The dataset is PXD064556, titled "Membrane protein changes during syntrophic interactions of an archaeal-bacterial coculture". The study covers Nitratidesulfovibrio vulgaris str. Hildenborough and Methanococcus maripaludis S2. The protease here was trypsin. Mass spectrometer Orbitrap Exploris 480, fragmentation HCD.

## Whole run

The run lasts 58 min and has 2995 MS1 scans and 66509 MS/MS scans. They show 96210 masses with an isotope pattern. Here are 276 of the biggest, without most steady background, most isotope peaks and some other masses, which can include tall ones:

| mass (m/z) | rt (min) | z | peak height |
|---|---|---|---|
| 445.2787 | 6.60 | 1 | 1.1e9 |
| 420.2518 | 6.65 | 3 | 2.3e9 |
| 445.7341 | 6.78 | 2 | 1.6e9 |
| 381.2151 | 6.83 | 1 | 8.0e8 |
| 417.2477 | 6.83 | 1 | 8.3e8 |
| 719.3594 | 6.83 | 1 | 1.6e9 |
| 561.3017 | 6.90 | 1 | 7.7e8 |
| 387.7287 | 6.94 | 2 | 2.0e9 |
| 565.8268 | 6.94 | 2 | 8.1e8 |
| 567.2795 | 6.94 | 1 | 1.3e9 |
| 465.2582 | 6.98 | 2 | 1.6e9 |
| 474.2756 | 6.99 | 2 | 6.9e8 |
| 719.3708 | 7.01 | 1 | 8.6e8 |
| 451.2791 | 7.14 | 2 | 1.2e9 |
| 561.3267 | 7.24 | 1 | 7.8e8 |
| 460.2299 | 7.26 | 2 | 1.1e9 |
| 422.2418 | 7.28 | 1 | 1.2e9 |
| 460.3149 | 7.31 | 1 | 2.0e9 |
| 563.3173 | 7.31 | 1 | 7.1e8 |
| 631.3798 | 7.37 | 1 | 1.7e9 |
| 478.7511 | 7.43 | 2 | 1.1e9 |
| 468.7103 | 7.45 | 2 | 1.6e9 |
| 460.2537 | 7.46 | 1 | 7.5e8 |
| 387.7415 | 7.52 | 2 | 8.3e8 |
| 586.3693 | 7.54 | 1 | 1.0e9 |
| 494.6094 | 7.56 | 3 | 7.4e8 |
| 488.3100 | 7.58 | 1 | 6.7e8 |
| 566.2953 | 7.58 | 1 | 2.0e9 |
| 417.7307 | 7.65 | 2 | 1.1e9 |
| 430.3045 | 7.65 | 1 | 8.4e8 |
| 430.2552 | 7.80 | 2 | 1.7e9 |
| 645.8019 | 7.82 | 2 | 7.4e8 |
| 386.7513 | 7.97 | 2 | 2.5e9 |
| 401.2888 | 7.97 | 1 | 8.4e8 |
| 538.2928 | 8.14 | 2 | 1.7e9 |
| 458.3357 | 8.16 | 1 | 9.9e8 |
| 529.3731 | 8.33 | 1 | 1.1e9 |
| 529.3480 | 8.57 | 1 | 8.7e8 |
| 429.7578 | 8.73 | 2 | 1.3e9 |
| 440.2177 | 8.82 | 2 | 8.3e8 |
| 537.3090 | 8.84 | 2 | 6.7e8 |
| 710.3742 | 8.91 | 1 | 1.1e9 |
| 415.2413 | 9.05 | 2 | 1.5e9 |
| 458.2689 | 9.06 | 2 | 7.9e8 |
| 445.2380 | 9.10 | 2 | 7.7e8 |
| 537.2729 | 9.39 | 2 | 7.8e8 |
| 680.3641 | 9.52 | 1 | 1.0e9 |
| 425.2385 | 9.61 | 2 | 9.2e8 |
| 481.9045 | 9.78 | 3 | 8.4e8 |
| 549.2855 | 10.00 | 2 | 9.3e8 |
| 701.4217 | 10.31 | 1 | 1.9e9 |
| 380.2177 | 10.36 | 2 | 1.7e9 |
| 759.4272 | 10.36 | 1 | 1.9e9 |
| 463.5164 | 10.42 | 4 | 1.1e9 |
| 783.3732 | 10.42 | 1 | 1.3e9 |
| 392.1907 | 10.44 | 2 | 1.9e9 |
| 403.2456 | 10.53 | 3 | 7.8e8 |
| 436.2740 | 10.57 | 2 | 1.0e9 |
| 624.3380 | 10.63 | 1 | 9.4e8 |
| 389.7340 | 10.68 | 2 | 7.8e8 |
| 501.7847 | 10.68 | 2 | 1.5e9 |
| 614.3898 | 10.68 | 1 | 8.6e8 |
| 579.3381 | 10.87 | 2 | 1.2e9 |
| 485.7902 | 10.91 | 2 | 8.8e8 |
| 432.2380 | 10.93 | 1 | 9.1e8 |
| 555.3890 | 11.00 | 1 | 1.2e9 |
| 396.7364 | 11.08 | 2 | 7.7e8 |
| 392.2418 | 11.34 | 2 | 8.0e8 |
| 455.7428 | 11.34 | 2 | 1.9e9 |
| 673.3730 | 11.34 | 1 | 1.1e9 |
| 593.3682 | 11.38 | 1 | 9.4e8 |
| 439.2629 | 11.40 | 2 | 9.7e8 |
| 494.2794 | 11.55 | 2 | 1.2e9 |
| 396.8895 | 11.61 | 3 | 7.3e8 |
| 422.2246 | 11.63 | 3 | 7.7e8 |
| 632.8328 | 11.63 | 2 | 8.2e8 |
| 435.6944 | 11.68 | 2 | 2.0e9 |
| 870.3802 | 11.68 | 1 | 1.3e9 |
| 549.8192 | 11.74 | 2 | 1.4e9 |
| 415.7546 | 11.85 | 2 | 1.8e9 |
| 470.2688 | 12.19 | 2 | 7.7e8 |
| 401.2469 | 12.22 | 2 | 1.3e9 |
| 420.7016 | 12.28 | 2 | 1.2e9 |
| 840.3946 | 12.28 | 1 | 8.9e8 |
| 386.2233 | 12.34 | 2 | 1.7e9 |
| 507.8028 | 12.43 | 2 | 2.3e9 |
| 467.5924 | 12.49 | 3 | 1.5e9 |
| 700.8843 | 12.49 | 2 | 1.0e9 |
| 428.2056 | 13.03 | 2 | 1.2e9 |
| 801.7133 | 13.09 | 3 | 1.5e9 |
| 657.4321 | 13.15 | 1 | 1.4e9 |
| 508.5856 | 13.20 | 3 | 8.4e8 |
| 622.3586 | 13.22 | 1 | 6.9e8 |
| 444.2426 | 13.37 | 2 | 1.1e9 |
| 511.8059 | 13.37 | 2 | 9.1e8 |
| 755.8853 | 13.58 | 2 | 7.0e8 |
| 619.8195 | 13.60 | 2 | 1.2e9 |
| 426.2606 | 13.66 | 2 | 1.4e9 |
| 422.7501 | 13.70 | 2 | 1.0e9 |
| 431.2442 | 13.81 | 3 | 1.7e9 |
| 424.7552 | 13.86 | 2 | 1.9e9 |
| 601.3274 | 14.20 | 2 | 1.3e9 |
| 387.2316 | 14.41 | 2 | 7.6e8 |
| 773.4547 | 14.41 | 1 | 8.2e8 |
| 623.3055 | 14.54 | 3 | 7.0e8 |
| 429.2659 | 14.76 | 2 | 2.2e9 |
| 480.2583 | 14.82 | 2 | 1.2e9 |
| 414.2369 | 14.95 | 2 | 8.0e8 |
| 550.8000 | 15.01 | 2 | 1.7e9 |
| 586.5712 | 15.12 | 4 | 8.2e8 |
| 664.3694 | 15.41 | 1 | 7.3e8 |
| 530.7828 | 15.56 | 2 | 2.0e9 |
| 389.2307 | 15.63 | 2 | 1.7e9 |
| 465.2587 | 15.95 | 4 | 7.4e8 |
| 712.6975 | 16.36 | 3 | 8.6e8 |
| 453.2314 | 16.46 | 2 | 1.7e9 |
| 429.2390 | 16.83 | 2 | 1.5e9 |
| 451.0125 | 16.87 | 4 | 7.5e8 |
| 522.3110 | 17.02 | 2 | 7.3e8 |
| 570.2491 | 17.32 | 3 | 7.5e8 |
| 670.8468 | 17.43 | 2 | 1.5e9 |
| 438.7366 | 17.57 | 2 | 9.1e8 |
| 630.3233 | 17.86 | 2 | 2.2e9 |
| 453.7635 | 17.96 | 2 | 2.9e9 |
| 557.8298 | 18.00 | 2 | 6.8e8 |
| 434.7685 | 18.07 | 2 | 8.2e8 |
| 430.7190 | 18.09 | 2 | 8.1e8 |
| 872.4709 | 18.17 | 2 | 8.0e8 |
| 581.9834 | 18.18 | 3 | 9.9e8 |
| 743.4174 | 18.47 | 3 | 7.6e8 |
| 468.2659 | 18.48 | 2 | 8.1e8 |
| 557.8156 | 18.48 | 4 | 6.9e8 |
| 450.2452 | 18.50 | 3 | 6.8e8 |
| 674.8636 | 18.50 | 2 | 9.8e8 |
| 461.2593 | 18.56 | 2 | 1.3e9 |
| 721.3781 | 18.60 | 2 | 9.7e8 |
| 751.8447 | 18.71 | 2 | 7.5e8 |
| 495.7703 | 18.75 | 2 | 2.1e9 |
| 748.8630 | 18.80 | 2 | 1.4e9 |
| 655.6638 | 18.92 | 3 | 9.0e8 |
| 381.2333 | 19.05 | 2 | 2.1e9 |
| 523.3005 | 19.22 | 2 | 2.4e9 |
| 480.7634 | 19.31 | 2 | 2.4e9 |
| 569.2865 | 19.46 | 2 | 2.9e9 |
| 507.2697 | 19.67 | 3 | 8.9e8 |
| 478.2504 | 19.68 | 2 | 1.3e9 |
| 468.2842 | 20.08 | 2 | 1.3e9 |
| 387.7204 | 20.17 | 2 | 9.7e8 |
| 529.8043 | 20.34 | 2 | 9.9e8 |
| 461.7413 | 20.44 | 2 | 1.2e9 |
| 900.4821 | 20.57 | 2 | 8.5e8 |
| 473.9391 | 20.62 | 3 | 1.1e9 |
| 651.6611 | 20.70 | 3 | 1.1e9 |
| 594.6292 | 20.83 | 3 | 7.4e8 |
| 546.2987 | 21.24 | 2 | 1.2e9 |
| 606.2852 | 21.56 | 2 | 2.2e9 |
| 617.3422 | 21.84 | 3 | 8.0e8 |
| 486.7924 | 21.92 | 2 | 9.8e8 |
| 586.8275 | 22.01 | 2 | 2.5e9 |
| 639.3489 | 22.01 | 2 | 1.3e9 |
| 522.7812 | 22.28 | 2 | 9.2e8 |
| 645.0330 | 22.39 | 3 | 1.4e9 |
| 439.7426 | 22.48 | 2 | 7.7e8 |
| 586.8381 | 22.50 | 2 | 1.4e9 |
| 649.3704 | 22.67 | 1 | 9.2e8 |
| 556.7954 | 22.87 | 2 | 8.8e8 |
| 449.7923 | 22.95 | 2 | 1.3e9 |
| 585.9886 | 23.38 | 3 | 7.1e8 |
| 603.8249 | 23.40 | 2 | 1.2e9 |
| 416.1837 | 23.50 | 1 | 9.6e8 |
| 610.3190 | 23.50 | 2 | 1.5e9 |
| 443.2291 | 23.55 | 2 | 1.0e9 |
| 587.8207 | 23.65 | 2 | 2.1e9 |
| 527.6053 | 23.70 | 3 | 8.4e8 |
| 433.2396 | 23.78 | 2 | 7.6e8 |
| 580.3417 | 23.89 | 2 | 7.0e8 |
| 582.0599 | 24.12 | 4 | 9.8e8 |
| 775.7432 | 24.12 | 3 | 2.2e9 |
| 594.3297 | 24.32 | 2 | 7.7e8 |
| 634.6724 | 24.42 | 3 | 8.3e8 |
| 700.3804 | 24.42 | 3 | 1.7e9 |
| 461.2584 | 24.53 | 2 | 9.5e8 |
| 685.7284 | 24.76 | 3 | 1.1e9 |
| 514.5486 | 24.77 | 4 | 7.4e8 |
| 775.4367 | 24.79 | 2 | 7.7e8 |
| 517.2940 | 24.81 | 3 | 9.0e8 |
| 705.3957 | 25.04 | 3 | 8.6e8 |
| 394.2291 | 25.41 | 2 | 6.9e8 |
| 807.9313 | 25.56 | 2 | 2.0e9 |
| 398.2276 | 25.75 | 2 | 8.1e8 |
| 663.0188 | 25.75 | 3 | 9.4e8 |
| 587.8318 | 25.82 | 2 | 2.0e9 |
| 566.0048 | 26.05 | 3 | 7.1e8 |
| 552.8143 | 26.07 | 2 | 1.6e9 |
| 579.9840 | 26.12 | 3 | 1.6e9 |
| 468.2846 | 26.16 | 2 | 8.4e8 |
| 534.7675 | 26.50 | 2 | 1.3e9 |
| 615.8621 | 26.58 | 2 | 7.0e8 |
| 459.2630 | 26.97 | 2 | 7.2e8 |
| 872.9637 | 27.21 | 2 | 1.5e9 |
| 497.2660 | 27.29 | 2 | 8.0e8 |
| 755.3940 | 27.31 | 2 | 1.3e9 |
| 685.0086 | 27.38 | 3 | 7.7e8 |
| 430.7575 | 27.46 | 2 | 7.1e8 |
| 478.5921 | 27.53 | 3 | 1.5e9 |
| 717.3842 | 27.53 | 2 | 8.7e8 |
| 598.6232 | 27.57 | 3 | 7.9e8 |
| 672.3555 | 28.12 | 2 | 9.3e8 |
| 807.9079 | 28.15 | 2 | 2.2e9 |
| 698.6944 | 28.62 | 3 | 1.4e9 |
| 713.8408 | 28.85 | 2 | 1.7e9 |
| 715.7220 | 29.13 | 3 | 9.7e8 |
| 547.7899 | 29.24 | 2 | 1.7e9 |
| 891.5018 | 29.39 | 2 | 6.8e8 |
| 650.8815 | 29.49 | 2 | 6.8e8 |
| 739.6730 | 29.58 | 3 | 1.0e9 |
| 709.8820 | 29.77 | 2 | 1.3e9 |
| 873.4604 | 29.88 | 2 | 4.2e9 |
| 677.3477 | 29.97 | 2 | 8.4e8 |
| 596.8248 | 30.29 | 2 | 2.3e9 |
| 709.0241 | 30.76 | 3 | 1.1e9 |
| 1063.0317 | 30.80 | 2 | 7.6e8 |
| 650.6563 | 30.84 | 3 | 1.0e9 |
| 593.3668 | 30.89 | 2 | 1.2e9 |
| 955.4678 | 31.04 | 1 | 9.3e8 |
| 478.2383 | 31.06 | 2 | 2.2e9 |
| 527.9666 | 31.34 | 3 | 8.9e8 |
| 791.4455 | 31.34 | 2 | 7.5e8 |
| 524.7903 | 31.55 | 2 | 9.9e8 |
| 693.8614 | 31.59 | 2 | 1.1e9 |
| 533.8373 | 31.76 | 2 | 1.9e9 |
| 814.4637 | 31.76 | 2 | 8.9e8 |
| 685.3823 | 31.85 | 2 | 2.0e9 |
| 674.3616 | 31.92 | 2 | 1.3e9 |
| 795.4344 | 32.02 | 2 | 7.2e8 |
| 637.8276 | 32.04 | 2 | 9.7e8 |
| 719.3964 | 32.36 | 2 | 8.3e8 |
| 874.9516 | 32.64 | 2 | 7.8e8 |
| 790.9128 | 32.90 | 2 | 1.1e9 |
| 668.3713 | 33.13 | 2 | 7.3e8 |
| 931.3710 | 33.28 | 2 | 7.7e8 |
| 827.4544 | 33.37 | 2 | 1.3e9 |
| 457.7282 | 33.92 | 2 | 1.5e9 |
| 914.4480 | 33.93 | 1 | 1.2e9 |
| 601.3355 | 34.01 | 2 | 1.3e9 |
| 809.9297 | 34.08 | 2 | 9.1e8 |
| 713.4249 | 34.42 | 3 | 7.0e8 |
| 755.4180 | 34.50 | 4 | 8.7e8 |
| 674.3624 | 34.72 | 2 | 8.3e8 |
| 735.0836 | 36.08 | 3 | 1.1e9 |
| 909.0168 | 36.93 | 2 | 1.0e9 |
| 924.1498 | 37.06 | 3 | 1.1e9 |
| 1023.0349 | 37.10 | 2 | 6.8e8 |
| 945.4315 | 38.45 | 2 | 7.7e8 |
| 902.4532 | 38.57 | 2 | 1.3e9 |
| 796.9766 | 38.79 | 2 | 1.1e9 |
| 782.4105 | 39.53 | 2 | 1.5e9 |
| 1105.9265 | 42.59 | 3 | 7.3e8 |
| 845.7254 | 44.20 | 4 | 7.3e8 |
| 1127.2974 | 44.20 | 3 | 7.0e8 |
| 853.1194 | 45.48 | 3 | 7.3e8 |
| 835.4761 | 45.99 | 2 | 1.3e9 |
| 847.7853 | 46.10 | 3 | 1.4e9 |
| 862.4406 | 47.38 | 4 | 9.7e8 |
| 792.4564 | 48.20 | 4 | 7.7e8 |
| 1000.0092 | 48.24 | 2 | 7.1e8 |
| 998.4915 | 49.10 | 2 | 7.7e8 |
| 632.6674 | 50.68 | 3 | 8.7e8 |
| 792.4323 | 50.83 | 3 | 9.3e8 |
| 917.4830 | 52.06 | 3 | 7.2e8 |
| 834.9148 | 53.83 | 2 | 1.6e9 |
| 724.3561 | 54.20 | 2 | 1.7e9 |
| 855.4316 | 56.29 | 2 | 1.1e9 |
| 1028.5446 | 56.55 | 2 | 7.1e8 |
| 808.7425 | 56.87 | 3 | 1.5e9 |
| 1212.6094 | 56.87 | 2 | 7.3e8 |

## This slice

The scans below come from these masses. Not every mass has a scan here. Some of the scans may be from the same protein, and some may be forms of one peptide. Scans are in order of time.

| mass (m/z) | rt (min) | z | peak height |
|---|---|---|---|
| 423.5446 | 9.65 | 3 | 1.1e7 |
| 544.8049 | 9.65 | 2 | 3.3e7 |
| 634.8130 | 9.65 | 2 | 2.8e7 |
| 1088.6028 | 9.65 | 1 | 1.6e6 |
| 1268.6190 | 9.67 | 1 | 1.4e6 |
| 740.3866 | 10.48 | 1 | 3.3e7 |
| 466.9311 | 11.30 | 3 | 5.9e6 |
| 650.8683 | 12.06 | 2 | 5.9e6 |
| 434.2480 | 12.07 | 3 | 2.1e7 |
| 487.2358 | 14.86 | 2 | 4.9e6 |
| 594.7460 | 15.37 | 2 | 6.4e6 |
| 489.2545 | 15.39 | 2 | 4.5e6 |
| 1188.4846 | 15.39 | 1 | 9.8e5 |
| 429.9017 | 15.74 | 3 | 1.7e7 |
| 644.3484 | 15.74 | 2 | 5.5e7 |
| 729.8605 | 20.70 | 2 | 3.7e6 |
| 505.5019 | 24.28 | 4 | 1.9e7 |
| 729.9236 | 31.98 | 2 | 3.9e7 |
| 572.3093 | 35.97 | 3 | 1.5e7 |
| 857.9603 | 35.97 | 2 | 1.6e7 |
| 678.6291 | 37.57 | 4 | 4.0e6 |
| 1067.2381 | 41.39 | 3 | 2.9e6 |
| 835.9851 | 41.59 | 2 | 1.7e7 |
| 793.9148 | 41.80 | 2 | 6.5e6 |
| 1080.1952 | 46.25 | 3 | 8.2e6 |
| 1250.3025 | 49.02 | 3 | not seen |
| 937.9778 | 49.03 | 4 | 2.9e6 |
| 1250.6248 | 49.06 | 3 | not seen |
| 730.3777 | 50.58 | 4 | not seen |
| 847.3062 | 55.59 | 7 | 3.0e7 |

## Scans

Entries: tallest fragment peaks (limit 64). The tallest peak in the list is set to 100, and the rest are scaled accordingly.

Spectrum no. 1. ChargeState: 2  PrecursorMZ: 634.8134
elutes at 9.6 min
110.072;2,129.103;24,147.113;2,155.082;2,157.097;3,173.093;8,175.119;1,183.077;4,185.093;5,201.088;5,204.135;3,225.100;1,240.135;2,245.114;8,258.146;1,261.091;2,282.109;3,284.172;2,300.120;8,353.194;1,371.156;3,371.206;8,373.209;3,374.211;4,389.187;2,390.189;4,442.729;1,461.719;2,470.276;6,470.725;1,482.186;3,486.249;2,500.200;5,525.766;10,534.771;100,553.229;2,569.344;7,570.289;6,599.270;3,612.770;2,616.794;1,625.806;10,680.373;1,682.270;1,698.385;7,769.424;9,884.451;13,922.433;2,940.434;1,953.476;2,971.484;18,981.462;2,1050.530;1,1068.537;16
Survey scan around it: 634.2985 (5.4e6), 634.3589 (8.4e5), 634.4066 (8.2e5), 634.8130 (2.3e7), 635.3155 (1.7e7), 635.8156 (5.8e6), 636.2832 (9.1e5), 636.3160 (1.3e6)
Peptide: EAPSDAEVVSHK (99%)
Marked peaks:
110.072  H immonium
129.103  y1-H2O
147.113  y1
157.097  internal PS-CO
173.093  a2
183.077  b2-H2O
185.093  internal PS
201.088  b2
225.100  internal SH
282.109  internal PSD-H2O
284.172  y2
300.120  internal PSD
353.194  y3-H2O
371.156  internal APSD
371.206  y3
442.729  y8++
470.276  y4
482.186  b5-H2O
486.249  y9++
500.200  b5
525.766  y10-H2O++
534.771  y10++
553.229  b6-H2O
569.344  y5
570.289  y11++
599.270  internal PSDAEV
625.806  precursor-H2O++
680.373  y6-H2O
682.270  b7-H2O
698.385  y6
769.424  y7
884.451  y8
953.476  y9-H2O
971.484  y9
1050.530  y10-H2O
1068.537  y10

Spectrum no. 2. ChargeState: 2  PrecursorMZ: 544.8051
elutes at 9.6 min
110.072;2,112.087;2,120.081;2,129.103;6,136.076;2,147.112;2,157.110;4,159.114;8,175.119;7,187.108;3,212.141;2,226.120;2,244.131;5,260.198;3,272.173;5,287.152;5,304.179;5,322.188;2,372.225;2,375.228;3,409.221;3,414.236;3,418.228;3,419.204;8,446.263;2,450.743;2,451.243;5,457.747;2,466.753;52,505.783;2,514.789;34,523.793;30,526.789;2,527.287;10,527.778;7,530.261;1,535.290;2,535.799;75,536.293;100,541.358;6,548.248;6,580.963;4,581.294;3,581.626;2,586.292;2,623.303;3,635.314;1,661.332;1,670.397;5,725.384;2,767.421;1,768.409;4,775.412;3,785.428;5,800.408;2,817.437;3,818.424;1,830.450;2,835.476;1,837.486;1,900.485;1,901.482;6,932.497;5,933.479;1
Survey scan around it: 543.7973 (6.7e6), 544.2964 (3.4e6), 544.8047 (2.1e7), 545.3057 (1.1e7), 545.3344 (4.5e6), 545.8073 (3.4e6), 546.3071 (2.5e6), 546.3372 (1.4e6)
Peptide: FRDEIRPR (99%)
Marked peaks:
112.087  R-NH3 immonium
120.081  F immonium
157.110  y1-H2O
175.119  y1
272.173  y2
287.152  b2-NH3
304.179  b2
409.221  b6++
419.204  b3
457.747  b7++
535.799  precursor-H2O++
536.293  precursor-NH3++
541.358  y4
548.248  b4
661.332  b5
670.397  y5
767.421  y6-H2O
768.409  y6-NH3
785.428  y6
800.408  b6-NH3
817.437  b6

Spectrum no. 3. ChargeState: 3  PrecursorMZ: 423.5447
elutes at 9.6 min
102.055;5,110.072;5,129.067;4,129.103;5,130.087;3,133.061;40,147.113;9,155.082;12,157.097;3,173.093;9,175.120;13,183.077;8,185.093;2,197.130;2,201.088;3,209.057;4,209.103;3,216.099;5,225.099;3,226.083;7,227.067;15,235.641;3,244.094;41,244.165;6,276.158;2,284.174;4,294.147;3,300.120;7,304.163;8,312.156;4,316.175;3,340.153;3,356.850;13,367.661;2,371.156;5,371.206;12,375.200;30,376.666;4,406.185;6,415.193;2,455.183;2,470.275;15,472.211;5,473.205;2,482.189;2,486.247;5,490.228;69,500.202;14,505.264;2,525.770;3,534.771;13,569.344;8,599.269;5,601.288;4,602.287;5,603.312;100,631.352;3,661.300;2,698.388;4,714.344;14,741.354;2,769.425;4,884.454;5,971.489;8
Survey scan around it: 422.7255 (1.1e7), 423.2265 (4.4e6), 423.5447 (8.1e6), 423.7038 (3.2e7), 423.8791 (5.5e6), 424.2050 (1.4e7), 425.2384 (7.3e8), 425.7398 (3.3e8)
The same neutral mass as scan 1, in a different charge state and at about the same time. Shared peaks include that scan's y4, y5, y6, y7, y8, y9, y9++ and y10++.
Peptide: EAPSDAEVVSHK (99%)
Marked peaks:
102.055  a1
110.072  H immonium
129.103  y1-H2O
130.087  y1-NH3
147.113  y1
173.093  a2
183.077  b2-H2O
201.088  b2
235.641  y4++
284.174  y2
300.120  internal PSD
356.850  y10+++
371.156  internal APSD
371.206  y3
470.275  y4
472.211  a5
482.189  b5-H2O
486.247  y9++
500.202  b5
525.770  y10-H2O++
534.771  y10++
569.344  y5
599.269  internal PSDAEV
698.388  y6
769.425  y7
884.454  y8
971.489  y9

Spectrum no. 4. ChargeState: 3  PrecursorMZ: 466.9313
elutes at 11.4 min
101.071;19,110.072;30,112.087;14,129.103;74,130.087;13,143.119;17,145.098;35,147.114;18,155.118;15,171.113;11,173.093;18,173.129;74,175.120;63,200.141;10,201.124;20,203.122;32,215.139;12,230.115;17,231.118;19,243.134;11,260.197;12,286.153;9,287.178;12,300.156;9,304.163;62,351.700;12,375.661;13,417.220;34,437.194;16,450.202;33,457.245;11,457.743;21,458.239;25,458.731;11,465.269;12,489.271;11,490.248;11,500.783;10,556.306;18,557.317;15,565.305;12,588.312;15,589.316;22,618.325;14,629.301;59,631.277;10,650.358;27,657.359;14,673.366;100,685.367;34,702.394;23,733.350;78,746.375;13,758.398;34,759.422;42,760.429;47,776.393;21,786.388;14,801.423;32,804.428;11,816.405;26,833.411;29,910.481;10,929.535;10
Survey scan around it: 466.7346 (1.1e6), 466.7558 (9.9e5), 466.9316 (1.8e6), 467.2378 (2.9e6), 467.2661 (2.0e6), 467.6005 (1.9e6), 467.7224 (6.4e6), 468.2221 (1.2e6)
Peptide: VVAATNADLAQAVR (60%)
Marked peaks:
101.071  Q immonium
112.087  R-NH3 immonium
175.120  y1
556.306  b6
565.305  y11++
650.358  y13++

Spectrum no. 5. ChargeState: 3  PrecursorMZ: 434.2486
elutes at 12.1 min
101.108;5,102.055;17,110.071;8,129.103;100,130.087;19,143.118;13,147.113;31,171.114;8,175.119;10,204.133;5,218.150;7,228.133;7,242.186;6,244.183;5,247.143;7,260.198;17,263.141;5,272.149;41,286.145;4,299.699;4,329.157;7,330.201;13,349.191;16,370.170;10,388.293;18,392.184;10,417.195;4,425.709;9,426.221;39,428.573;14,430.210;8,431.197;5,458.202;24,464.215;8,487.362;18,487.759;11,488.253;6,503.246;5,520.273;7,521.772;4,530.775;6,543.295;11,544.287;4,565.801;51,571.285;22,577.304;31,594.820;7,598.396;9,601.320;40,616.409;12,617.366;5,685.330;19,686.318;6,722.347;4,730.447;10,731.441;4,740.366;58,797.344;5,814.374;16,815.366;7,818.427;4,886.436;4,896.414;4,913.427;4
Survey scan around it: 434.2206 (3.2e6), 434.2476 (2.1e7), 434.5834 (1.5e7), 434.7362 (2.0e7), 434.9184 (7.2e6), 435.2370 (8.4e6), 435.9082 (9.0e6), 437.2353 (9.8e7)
Peptide: GDRELNEVKLK (99%)
Marked peaks:
101.108  K immonium
102.055  E immonium
129.103  y1-H2O
130.087  y1-NH3
147.113  y1
242.186  y2-H2O
244.183  y4++
260.198  y2
286.145  b5++
299.699  y5-H2O++
329.157  b3
388.293  y3
428.573  precursor-NH3+++
458.202  b4
487.362  y4
571.285  b5
598.396  y5-H2O
616.409  y5
685.330  b6
730.447  y6
797.344  b7-NH3
814.374  b7
896.414  b8-NH3
913.427  b8

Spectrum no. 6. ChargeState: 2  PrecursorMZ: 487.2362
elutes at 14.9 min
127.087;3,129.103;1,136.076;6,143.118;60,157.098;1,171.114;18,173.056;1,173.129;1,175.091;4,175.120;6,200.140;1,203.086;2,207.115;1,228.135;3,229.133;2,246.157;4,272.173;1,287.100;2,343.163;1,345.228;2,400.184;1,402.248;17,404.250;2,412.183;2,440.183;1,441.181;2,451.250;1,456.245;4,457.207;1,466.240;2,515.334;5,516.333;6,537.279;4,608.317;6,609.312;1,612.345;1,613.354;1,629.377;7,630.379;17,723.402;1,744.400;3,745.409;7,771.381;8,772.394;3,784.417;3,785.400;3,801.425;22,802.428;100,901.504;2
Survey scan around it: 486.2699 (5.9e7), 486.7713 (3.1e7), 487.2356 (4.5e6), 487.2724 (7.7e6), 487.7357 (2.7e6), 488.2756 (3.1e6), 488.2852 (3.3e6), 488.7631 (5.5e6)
Peptide: AMYAAYQR (90%)
Marked peaks:
136.076  Y immonium
175.091  a2
175.120  y1
203.086  b2
466.240  y3
537.279  y4
608.317  y5
771.381  y6
Probable second peptide in the scan: AVGDNLGVAR (2+), giving b2 171.114, b3 228.135, y2 246.157, b4 343.163, y3 345.228, y4 402.248, b5 457.207, y5 515.334, y6 629.377, y7 744.400, y8 801.425

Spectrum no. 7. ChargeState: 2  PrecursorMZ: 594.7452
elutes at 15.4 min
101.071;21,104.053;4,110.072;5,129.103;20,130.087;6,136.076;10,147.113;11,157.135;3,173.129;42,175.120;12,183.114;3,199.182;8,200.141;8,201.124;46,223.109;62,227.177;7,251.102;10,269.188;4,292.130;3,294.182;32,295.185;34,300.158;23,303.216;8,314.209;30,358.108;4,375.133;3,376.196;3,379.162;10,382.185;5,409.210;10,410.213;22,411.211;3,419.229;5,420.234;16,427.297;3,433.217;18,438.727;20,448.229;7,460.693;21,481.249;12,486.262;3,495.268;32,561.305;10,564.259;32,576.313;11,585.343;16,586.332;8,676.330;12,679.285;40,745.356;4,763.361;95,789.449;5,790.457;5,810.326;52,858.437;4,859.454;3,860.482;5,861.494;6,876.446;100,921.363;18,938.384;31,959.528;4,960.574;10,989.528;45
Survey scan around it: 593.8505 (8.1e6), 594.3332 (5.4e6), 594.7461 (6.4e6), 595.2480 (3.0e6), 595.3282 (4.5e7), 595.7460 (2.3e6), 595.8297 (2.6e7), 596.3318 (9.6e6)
Peptide: SYQMDMGNSR (99%)
Marked peaks:
101.071  Q immonium
104.053  M immonium
136.076  Y immonium
175.120  y1
223.109  a2
251.102  b2
375.133  internal QMD
376.196  y3
379.162  b3
433.217  y4
460.693  y8-H2O++
564.259  y5
679.285  y6
810.326  y7
921.363  y8-NH3
938.384  y8
Probable second peptide in the scan: SLILSDEEKR (2+), giving b2 201.124, y2 303.216, b3 314.209, y5 676.330, y6 763.361, y7 876.446, y8 989.528

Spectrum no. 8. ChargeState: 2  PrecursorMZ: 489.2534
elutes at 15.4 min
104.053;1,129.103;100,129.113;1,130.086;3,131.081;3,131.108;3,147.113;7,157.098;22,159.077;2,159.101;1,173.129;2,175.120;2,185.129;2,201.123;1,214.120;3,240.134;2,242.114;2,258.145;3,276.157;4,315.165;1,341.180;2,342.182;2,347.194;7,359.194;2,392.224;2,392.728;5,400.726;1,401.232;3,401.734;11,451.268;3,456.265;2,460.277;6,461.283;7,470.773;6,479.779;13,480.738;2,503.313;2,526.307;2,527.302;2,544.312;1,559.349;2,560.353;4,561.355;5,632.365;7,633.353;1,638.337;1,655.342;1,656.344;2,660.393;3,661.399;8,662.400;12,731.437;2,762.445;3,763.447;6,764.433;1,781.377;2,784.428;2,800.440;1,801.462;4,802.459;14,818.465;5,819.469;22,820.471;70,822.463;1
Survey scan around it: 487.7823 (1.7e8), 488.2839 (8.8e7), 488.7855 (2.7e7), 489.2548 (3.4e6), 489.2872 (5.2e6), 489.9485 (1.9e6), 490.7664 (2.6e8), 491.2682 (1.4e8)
Peptide: [Gln->pyro-Glu]-QYAEEKVK (55%)
Marked peaks:
129.103  y1-H2O
130.086  y1-NH3
147.113  y1
480.738  precursor-NH3++
503.313  y4
632.365  y5
Probable second peptide in the scan: GVGTTVLAEK (2+), giving b2 157.098, b3 214.120, y2 276.157, b4 315.165, y3 347.194, y4 460.277, y5 559.349, y6 660.393, y8 818.465

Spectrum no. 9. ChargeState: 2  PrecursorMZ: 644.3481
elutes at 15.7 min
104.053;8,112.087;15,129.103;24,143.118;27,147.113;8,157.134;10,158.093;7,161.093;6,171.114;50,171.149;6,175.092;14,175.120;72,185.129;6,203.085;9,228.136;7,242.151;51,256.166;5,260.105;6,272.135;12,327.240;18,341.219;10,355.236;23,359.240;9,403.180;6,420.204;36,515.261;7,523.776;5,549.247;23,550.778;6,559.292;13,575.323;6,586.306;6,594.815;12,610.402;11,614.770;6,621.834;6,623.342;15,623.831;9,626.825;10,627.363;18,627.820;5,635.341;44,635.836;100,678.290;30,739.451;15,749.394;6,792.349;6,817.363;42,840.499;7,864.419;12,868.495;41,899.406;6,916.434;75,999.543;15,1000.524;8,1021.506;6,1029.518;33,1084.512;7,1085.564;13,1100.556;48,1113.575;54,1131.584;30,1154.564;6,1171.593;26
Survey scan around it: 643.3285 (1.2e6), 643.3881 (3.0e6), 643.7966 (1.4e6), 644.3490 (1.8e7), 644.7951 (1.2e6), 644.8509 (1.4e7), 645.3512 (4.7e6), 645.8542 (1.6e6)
Peptide: VAAIVREEMNR (99%)
Marked peaks:
104.053  M immonium
112.087  R-NH3 immonium
143.118  a2
157.134  internal AI-CO
158.093  y1-NH3
171.114  b2
175.120  y1
185.129  internal AI
242.151  b3
256.166  internal AAI
272.135  y2-NH3
327.240  a4
355.236  b4
403.180  y3-NH3
420.204  y3
515.261  y8-NH3++
523.776  y8++
549.247  y4
550.778  y9-NH3++
559.292  y9++
586.306  y10-NH3++
594.815  y10++
610.402  b6
635.341  precursor-H2O++
635.836  precursor-NH3++
678.290  y5
739.451  b7
817.363  y6-NH3
840.499  a8
868.495  b8
916.434  y7-NH3
999.543  b9
1029.518  y8-NH3
1100.556  y9-NH3
1113.575  b10
1171.593  y10-NH3

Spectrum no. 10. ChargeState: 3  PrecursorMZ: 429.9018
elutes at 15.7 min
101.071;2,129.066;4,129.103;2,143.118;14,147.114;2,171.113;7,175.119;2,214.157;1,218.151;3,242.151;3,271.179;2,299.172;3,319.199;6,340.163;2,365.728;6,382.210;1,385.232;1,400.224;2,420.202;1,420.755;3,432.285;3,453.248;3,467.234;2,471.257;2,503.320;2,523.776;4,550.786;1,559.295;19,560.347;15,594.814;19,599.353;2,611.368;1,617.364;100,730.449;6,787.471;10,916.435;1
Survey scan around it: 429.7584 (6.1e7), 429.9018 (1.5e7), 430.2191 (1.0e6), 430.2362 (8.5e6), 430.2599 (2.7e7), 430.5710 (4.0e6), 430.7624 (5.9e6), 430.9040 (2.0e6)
The same neutral mass as scan 9, in a different charge state and at about the same time. Recurring here: scan 9's b2, b3, y1, y3, y8++, y9++ and y10++.
Peptide: VAAIVREEMNR (99%)
Marked peaks:
143.118  a2
171.113  b2
175.119  y1
214.157  a3
242.151  b3
420.202  y3
467.234  y7++
523.776  y8++
550.786  y9-NH3++
559.295  y9++
594.814  y10++
916.435  y7-NH3
Probable second peptide in the scan: AGIGGALTAK (2+), giving b2 129.066, y1 147.114, y2 218.151, b4 299.172, y3 319.199, y4 432.285, y5 503.320, y7 617.364, y8 730.449, y9 787.471

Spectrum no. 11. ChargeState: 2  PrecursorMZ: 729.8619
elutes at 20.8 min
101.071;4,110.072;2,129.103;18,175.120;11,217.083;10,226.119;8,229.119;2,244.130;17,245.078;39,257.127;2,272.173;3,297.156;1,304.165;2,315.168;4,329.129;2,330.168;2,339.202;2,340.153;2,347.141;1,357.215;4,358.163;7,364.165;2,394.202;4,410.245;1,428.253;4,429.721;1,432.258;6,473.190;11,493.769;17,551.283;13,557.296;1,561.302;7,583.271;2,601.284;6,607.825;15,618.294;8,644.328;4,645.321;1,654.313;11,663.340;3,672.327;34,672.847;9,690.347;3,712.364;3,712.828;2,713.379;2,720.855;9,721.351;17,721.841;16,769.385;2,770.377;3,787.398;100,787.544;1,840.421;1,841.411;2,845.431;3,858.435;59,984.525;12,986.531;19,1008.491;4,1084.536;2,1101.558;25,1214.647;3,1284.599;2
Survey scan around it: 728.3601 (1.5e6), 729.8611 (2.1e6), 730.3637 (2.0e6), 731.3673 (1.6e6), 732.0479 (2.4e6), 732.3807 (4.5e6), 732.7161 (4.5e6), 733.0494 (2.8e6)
Peptide: EVTDNIDEK[Acetyl]TPR (30%)
Marked peaks:
175.120  y1
229.119  b2
272.173  y2
330.168  b3
340.153  internal IDE-H2O
358.163  internal IDE
394.202  y6++
644.328  a6
654.313  b6-H2O
672.327  b6
720.855  precursor-H2O++
721.351  precursor-NH3++
769.385  y6-H2O
770.377  y6-NH3
787.398  y6
1284.599  b11

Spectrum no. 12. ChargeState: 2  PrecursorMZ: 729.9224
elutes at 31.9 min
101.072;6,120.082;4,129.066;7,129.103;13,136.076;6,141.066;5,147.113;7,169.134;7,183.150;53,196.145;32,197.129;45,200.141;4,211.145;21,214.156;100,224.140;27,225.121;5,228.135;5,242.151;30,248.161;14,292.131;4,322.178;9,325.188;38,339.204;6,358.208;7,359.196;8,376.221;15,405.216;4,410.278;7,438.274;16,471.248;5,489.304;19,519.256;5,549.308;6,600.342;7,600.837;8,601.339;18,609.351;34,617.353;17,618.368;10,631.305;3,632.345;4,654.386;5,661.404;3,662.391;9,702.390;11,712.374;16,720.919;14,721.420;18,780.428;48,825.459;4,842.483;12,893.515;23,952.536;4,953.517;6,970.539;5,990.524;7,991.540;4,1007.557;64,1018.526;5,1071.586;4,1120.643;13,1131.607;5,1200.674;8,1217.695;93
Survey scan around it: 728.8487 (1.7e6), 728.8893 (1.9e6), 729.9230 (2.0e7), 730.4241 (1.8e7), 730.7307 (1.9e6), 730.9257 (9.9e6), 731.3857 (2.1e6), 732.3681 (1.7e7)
Peptide: QLPINLYQIQTK (99%)
Marked peaks:
101.072  a1
129.103  y1-H2O
136.076  Y immonium
147.113  y1
183.150  internal LP-CO
200.141  internal IN-CO
211.145  internal LP
214.156  a2
224.140  b2-H2O
228.135  internal IN
242.151  b2
248.161  y2
292.131  internal YQ
322.178  b3-NH3
325.188  internal PIN
339.204  b3
358.208  y3-H2O
359.196  y3-NH3
376.221  y3
405.216  internal LYQ
438.274  internal LPIN
489.304  y4
519.256  internal NLYQ
549.308  b5-NH3
600.342  y5-NH3
600.837  y10-NH3++
601.339  internal PINLY
609.351  y10++
661.404  b6-H2O
662.391  b6-NH3
720.919  precursor-H2O++
721.420  precursor-H2O++ isotope
780.428  y6
825.459  b7-NH3
842.483  b7
893.515  y7
952.536  b8-H2O
953.517  b8-NH3
970.539  b8
990.524  y8-NH3
1007.557  y8
1120.643  y9
1200.674  y10-NH3
1217.695  y10

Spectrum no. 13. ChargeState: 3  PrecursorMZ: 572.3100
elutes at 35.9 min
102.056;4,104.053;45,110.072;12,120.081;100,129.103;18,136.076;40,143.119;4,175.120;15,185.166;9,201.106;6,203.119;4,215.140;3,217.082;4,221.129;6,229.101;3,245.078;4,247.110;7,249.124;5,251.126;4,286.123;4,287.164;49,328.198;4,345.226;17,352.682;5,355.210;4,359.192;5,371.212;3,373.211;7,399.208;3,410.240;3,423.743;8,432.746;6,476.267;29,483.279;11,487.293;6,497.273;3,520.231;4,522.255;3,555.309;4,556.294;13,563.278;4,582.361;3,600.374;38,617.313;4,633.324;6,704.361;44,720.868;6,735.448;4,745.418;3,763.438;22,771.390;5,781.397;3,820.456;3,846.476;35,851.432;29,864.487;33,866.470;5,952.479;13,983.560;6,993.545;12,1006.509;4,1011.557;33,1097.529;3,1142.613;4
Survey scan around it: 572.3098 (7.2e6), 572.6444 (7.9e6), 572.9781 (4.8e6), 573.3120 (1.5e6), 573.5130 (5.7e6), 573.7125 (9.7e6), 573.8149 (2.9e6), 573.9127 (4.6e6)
Peptide: KLTSGIYTFMPMGLR (99%)
Marked peaks:
104.053  M immonium
120.081  F immonium
136.076  Y immonium
175.120  y1
201.106  internal MP-CO
215.140  internal LT
221.129  internal TF-CO
229.101  internal MP
249.124  internal TF
286.123  internal PMG
287.164  y5++
328.198  y3-NH3
345.226  y3
352.682  y6++
359.192  internal LTSG
399.208  internal PMGL
423.743  b8-H2O++
432.746  b8++
476.267  y4
487.293  b5
497.273  b9-H2O++
556.294  y5-NH3
582.361  b6-H2O
600.374  b6
704.361  y6
735.448  a7
763.438  b7
846.476  b8-H2O
851.432  y7
864.487  b8
952.479  y8
983.560  a9
993.545  b9-H2O
1011.557  b9
1097.529  y9-H2O

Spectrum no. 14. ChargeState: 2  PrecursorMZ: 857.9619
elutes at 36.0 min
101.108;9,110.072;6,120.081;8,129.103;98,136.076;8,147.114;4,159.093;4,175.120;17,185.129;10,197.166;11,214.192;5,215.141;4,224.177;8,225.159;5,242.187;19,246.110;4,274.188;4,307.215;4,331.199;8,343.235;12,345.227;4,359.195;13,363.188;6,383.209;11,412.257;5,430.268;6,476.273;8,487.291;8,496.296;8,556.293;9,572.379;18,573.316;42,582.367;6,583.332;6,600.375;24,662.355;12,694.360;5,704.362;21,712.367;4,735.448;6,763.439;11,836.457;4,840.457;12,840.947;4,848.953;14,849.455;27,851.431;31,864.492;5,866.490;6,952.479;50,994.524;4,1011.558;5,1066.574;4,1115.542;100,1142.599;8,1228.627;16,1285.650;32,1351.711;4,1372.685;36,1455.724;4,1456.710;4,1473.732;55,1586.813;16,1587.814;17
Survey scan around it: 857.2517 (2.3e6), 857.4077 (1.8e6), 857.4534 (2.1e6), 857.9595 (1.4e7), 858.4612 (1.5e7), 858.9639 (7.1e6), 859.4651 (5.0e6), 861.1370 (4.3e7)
Same neutral mass as scan 13, in a different charge state and at about the same time. The peaks in common include that scan's b7, b8, b9, y1, y3, y6, y7 and y8.
Peptide: KLTSGIYTFMPMGLR (99%)
Marked peaks:
101.108  a1
120.081  F immonium
136.076  Y immonium
175.120  y1
214.192  a2
215.141  internal LT
224.177  b2-H2O
225.159  b2-NH3
242.187  b2
246.110  internal TSG
343.235  b3
345.227  y3
359.195  internal LTSG
412.257  b4-H2O
430.268  b4
487.291  b5
556.293  y5-NH3
572.379  a6
573.316  y5
582.367  b6-H2O
600.375  b6
704.362  y6
735.448  a7
763.439  b7
848.953  precursor-H2O++
849.455  precursor-H2O++ isotope
851.431  y7
864.492  b8
952.479  y8
994.524  b9-NH3
1011.558  b9
1115.542  y9
1142.599  b10
1228.627  y10
1285.650  y11
1372.685  y12
1455.724  y13-H2O
1456.710  y13-NH3
1473.732  y13
1586.813  y14
1587.814  y14 isotope

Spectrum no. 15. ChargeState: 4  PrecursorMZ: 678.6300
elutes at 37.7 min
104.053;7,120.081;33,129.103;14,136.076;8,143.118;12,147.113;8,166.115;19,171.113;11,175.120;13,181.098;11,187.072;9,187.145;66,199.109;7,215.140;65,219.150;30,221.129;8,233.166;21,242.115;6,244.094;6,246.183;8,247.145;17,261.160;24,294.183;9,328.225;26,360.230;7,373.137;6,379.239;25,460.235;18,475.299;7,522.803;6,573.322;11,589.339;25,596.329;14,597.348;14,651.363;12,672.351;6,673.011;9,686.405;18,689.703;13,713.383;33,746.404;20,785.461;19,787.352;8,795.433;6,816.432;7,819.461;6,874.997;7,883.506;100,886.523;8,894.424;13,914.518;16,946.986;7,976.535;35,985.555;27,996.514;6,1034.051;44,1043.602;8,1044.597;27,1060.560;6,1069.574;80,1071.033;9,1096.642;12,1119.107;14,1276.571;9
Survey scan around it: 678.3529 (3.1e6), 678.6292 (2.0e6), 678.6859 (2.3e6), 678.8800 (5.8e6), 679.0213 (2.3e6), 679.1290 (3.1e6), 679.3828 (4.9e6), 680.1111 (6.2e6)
Peptide: TLLFVADGEPVAALVRGDRELNEVK (90%)
Marked peaks:
120.081  F immonium
129.103  y1-H2O
143.118  internal VA-CO
147.113  y1
171.113  internal VA
187.072  internal AD
187.145  a2
215.140  b2
219.150  internal FV-CO
233.166  internal LF-CO
244.094  internal NE
246.183  y2
247.145  internal FV
261.160  internal LF
328.225  b3
360.230  internal LFV
373.137  internal ADGE
475.299  b4
589.339  y16+++
651.363  y18+++
689.703  y19+++
713.383  y20+++
746.404  y21+++
795.433  y22+++
874.997  y16-NH3++
883.506  y16++
976.535  y18++
1034.051  y19++
1060.560  y20-H2O++
1069.574  y20++
1119.107  y21++

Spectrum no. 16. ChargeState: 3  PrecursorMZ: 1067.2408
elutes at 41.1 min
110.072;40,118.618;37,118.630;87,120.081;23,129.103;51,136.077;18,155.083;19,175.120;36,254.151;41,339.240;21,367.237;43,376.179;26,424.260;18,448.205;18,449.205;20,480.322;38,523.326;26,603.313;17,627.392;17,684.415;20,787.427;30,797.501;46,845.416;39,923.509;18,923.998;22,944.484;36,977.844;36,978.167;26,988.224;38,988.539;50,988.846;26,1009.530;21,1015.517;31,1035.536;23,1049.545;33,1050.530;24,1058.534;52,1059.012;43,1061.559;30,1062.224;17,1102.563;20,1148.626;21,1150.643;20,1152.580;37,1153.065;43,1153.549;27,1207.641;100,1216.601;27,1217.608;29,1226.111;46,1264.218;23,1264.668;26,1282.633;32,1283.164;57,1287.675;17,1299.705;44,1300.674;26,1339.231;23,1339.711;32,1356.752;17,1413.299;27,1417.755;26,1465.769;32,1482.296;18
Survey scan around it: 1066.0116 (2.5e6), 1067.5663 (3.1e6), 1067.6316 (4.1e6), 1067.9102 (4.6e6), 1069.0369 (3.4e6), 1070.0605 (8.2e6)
Peptide: LGVPGVILFGIPTEKDEFANSAVNENGGVQK (90%)
Marked peaks:
120.081  F immonium
129.103  y1-H2O
254.151  internal GVP
339.240  a4
367.237  b4
424.260  b5
480.322  internal PGVIL
523.326  b6
627.392  internal PGVILF
845.416  y8
944.484  y9
1015.517  y10
1049.545  b20++
1059.012  y20-NH3++
1061.559  precursor-NH3+++
1102.563  y11
1152.580  y22++
1216.601  y12
1217.608  y23-NH3++
1226.111  y23++
1282.633  y24++
1299.705  b25++
1465.769  y28++

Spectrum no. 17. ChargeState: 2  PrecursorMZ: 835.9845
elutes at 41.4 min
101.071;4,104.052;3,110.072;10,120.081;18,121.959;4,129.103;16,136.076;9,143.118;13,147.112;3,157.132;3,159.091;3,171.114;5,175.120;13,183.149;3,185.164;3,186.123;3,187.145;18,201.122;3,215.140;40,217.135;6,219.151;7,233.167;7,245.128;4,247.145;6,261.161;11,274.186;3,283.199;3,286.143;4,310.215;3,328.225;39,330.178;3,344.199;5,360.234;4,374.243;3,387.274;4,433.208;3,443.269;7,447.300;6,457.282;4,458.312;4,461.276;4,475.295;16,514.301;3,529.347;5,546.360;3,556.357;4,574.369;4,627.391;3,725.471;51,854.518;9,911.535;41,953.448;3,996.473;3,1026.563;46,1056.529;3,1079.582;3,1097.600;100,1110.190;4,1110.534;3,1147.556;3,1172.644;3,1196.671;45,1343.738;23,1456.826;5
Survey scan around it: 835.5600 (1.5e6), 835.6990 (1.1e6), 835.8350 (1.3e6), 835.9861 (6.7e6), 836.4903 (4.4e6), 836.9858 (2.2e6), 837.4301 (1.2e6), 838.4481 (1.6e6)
Compared with scan 15, the neutral mass is about 1040.54 Da lighter. The peaks in common include scan 15's b2, b3 and b4.
Peptide: TLLFVADGEPVAALVR (99%)
Marked peaks:
120.081  F immonium
143.118  internal VA-CO
171.114  internal VA
175.120  y1
187.145  a2
215.140  b2
219.151  internal FV-CO
233.167  internal LF-CO
247.145  internal FV
261.161  internal LF
274.186  y2
286.143  internal VAD
310.215  b3-H2O
328.225  b3
374.243  internal LLF
387.274  y3
433.208  internal FVAD
447.300  a4
457.282  b4-H2O
458.312  y4
475.295  b4
529.347  y5
556.357  b5-H2O
627.391  b6-H2O
725.471  y7
854.518  y8
911.535  y9
1026.563  y10
1079.582  y11-H2O
1097.600  y11
1196.671  y12
1343.738  y13
1456.826  y14

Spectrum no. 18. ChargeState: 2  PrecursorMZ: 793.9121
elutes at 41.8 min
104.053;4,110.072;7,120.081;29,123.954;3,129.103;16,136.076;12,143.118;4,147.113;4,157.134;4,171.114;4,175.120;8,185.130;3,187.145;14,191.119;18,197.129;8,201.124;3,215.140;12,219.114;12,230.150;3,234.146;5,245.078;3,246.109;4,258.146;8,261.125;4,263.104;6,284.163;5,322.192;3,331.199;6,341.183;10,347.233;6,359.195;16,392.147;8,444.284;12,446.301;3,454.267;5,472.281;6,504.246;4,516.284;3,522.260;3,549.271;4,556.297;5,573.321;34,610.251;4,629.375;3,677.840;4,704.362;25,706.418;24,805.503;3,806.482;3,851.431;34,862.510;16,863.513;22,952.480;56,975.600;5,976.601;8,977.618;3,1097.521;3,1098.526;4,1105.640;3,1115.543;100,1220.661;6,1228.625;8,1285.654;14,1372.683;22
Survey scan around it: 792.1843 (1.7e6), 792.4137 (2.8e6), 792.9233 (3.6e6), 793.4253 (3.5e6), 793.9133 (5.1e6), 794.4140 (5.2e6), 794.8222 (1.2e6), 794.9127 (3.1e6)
Against scan 13, the neutral mass is about 128.10 Da lighter. The peaks in common include scan 13's y1, y6, y7 and y8. Shifted by that mass: that scan's b5 to 359.195 (b4 here), b6 to 472.281 (b5 here).
Peptide: LTSGIYTFMPMGLR (99%)
Marked peaks:
104.053  M immonium
120.081  F immonium
136.076  Y immonium
143.118  internal GI-CO
171.114  internal GI
175.120  y1
187.145  a2
197.129  b2-H2O
215.140  b2
246.109  internal TSG
258.146  internal SGI
284.163  b3-H2O
331.199  a4
341.183  b4-H2O
359.195  b4
444.284  a5
454.267  b5-H2O
472.281  b5
549.271  y9-H2O++
556.297  y5-NH3
573.321  y5
677.840  y12-H2O++
704.362  y6
851.431  y7
952.480  y8
1098.526  y9-NH3
1115.543  y9
1228.625  y10
1285.654  y11
1372.683  y12

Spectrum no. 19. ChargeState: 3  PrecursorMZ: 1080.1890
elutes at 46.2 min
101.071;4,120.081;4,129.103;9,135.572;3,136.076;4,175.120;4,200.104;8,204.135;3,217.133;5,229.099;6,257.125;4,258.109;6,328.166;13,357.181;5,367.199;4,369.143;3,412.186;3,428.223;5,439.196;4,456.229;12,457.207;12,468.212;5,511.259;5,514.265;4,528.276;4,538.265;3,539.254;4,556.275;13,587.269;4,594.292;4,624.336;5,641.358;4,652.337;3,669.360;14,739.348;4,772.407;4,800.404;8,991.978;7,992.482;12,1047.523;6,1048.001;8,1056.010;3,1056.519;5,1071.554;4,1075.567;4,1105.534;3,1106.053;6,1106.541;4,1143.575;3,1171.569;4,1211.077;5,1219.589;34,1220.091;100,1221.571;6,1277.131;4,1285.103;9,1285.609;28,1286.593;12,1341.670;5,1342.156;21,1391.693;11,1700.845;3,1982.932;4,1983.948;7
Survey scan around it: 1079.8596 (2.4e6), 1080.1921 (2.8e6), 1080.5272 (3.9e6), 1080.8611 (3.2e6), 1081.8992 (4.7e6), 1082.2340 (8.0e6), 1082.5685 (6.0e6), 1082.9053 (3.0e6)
Peptide: AGAQEVLMPMVQPADLWQ[Deamidated]ETGRWEFYGK (55%); else AGAQEVLMPMVQ[Deamidated]PADLWQETGRWEFYGK (25%)
Localization is not certain.
Marked peaks (best match):
101.071  a2
120.081  F immonium
129.103  y1-H2O
136.076  Y immonium
200.104  b3
204.135  y2
257.125  internal GAQ
258.109  internal QE
328.166  b4
357.181  internal QEV
367.199  y3
412.186  internal QPAD
439.196  b5-H2O
456.229  internal PMVQ
457.207  b5
514.265  y4
538.265  b6-H2O
539.254  b6-NH3
556.275  b6
652.337  b7-NH3
669.360  b7
772.407  a8
800.404  b8
992.482  y16++
1048.001  y17-NH3++
1056.519  y17++
1106.053  y18++
1143.575  y9
1171.569  y19++
1211.077  y20-H2O++
1220.091  y20++
1285.609  y21++
1342.156  y22++
1391.693  y23++
1700.845  y13
1983.948  y16

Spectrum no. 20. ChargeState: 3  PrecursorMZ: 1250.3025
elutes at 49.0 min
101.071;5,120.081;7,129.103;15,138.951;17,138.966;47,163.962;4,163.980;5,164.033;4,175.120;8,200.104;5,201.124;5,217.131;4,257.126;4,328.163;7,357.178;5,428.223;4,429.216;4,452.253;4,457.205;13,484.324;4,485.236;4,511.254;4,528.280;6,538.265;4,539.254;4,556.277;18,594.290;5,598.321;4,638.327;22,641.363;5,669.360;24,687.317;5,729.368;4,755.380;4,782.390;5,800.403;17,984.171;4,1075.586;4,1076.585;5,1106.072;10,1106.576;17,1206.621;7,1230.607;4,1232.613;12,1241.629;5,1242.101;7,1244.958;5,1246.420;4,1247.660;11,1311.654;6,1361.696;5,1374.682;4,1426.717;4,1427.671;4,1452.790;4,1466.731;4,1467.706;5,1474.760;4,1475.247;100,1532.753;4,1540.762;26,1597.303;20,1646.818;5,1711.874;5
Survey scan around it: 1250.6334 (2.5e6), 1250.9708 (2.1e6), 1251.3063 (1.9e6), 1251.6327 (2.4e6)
Peptide: AGAQEVLMPMVQPADLWQETGRWEFYGKELLR (90%)
Marked peaks:
101.071  a2
120.081  F immonium
175.120  y1
200.104  b3
257.126  internal GAQ
328.163  b4
357.178  internal QEV
457.205  b5
528.280  a6
538.265  b6-H2O
539.254  b6-NH3
556.277  b6
641.363  a7
669.360  b7
782.390  b8-H2O
800.403  b8
1106.072  y17++
1106.576  y17++ isotope
1311.654  y21++
1426.717  y23++
1427.671  b25-NH3++
1466.731  y24-NH3++
1475.247  y24++
1540.762  y25++
1597.303  y26++

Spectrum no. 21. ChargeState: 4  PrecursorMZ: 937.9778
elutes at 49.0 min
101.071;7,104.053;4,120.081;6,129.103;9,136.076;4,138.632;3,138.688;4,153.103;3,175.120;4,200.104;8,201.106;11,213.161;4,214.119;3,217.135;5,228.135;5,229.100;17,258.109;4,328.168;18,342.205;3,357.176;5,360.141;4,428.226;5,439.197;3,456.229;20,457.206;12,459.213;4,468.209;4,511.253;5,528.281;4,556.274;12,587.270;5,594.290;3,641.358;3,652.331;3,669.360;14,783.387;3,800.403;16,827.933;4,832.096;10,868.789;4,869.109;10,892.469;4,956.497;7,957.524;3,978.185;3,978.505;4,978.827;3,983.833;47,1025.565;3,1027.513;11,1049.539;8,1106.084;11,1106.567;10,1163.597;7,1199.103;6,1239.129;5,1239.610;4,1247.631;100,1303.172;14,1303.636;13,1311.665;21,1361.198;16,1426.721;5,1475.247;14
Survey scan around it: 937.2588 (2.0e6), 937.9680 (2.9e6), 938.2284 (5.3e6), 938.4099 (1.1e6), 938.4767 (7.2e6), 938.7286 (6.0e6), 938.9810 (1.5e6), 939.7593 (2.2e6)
The same neutral mass as scan 20, at another charge and at about the same time. Shared peaks include scan 20's b6, b7, b8, y1, y17++, y21++, y23++ and y24++.
Peptide: AGAQEVLMPMVQPADLWQETGRWEFYGKELLR (99%)
Marked peaks:
101.071  a2
104.053  M immonium
120.081  F immonium
136.076  Y immonium
175.120  y1
200.104  b3
201.106  internal MP-CO
213.161  internal VL
228.135  internal VQ
229.100  internal MP
258.109  internal QE
328.168  internal PMV
342.205  internal EVL
357.176  internal QEV
360.141  internal MPM
439.197  b5-H2O
456.229  internal PMVQ
457.206  b5
459.213  internal MPMV
528.281  a6
556.274  b6
652.331  b7-NH3
669.360  b7
800.403  b8
827.933  y13++
832.096  y20+++
892.469  y14++
956.497  y15++
983.833  y24+++
1027.513  y25+++
1049.539  y16++
1106.084  y17++
1163.597  y18++
1199.103  y19++
1239.129  y20-NH3++
1247.631  y20++
1311.665  y21++
1361.198  y22++
1426.721  y23++
1475.247  y24++

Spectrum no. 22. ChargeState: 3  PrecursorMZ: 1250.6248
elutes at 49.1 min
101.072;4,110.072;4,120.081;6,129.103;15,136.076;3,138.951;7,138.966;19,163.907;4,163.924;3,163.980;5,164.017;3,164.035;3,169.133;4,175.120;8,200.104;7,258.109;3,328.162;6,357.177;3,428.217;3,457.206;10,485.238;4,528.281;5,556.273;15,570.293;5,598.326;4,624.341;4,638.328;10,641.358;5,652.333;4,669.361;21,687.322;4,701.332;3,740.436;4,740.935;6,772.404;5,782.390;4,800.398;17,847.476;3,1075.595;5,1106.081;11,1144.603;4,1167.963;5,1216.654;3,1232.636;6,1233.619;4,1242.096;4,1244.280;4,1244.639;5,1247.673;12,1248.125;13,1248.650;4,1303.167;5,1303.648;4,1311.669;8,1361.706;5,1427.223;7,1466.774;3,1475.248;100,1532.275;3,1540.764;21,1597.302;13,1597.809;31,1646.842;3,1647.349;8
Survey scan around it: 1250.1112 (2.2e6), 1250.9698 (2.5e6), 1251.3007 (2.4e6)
Peptide: AGAQEVLMPMVQPADLWQETGRWEFYGKELLR isolated at M+1 (90%)
Marked peaks:
101.072  a2
120.081  F immonium
136.076  Y immonium
175.120  y1
200.104  b3
258.109  internal QE
328.162  b4
357.177  internal QEV
428.217  internal AQEV
457.206  b5
528.281  a6
556.273  b6
652.333  b7-NH3
669.361  b7
772.404  a8
782.390  b8-H2O
800.398  b8
1106.081  y17++
1244.280  precursor-H2O+++
1303.167  y21-NH3++
1311.669  y21++
1475.248  y24++
1540.764  y25++
1597.302  y26++
1597.809  y26++ isotope
1646.842  y27++
1647.349  y27++ isotope

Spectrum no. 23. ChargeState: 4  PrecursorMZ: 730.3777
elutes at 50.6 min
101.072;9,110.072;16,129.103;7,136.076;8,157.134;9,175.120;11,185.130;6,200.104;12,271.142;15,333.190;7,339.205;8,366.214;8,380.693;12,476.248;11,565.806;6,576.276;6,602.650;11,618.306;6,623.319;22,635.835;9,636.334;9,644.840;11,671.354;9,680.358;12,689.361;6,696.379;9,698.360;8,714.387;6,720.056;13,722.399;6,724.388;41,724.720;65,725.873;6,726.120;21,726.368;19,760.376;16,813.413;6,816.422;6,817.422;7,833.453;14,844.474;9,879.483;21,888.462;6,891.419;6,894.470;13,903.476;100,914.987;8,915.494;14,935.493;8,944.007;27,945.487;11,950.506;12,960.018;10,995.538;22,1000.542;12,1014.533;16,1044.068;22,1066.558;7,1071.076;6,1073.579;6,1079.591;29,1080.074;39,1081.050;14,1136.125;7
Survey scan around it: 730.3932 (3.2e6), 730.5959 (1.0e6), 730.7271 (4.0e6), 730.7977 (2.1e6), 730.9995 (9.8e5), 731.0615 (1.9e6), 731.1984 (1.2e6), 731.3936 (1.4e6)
Peptide: ERDVLAELINRINEYAQMHFATER (90%)
Marked peaks:
101.072  Q immonium
110.072  H immonium
136.076  Y immonium
175.120  y1
380.693  y6++
476.248  y4
623.319  y5
725.873  precursor-H2O++++
726.120  precursor-NH3++++
726.368  precursor-NH3++++ isotope
760.376  y6
813.413  b7
833.453  b14++
891.419  y7
914.987  b15++
915.494  b15++ isotope
950.506  b16++
1014.533  b17++
Probable second peptide in the scan: QQLQHIIATDASAIASIESNIEKLKQQLQDSAR (5+), giving y3 333.190, y5 576.276, y6 689.361, y7 817.422, y9 1073.579

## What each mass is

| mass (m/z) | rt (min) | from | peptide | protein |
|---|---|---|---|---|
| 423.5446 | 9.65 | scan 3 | EAPSDAEVVSHK | proS |
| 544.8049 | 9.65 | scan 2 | FRDEIRPR | proS |
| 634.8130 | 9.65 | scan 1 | EAPSDAEVVSHK | proS |
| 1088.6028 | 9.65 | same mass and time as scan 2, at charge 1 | FRDEIRPR | proS |
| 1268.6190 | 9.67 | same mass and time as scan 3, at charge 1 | EAPSDAEVVSHK | proS |
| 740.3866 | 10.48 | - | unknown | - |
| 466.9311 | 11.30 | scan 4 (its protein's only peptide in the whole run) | VVAATNADLAQAVR (uncertain) | Sigma-54 dependent transcriptional regulator (Q72WI9), if the peptide is right (rests on one peptide) |
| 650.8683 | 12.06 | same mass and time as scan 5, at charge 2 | GDRELNEVKLK | proS |
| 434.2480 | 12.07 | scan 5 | GDRELNEVKLK | proS |
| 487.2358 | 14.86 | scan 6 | AMYAAYQR | proS |
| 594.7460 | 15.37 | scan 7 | SYQMDMGNSR | hemB |
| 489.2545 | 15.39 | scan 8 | [Gln->pyro-Glu]-QYAEEKVK (uncertain) | AAA family ATPase (A0A8T3W4B0), if the peptide is right |
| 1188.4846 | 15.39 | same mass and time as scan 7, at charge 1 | SYQMDMGNSR | hemB |
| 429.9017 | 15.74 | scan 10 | VAAIVREEMNR | proS |
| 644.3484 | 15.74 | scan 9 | VAAIVREEMNR | proS |
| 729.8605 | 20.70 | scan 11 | EVTDNIDEK[Acetyl]TPR (only a guess) | AAA family ATPase (A0A8T3W4B0), if the peptide is right |
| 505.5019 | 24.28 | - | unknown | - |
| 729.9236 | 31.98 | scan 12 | QLPINLYQIQTK | proS |
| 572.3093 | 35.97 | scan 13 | KLTSGIYTFMPMGLR | proS |
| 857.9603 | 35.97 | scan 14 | KLTSGIYTFMPMGLR | proS |
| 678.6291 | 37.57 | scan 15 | TLLFVADGEPVAALVRGDRELNEVK | proS |
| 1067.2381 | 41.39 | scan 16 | LGVPGVILFGIPTEKDEFANSAVNENGGVQK | hemB |
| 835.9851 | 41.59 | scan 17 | TLLFVADGEPVAALVR | proS |
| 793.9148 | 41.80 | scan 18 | LTSGIYTFMPMGLR | proS |
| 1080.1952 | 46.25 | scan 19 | AGAQEVLMPMVQPADLWQ[Deamidated]ETGRWEFYGK (uncertain) | proS, if the peptide is right |
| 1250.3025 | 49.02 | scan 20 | AGAQEVLMPMVQPADLWQETGRWEFYGKELLR | proS |
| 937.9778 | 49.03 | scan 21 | AGAQEVLMPMVQPADLWQETGRWEFYGKELLR | proS |
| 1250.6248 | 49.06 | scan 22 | AGAQEVLMPMVQPADLWQETGRWEFYGKELLR isolated at M+1 | proS |
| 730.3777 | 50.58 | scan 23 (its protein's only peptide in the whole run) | ERDVLAELINRINEYAQMHFATER | Hemerythrin family protein (Q726Q7) (rests on one peptide) |
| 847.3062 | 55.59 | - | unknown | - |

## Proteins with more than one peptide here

- Scans 1, 2, 3, 5, 6, 9, 10, 12, 13, 14, 15, 17, 18, 20, 21 and 22: 11 peptides of Proline--tRNA ligase (proS, Q72CD8, Nitratidesulfovibrio vulgaris). These scans cover residues 13-24, 34-48, 53-95, 127-146, 176-183 and 279-305 of its 574 residues. Scan 19 may belong here too.
- Scans 7 and 16: 2 peptides of Delta-aminolevulinic acid dehydratase (hemB, Q6LXT9, Methanococcus maripaludis). These scans cover residues 70-100 and 219-228 of its 322 residues.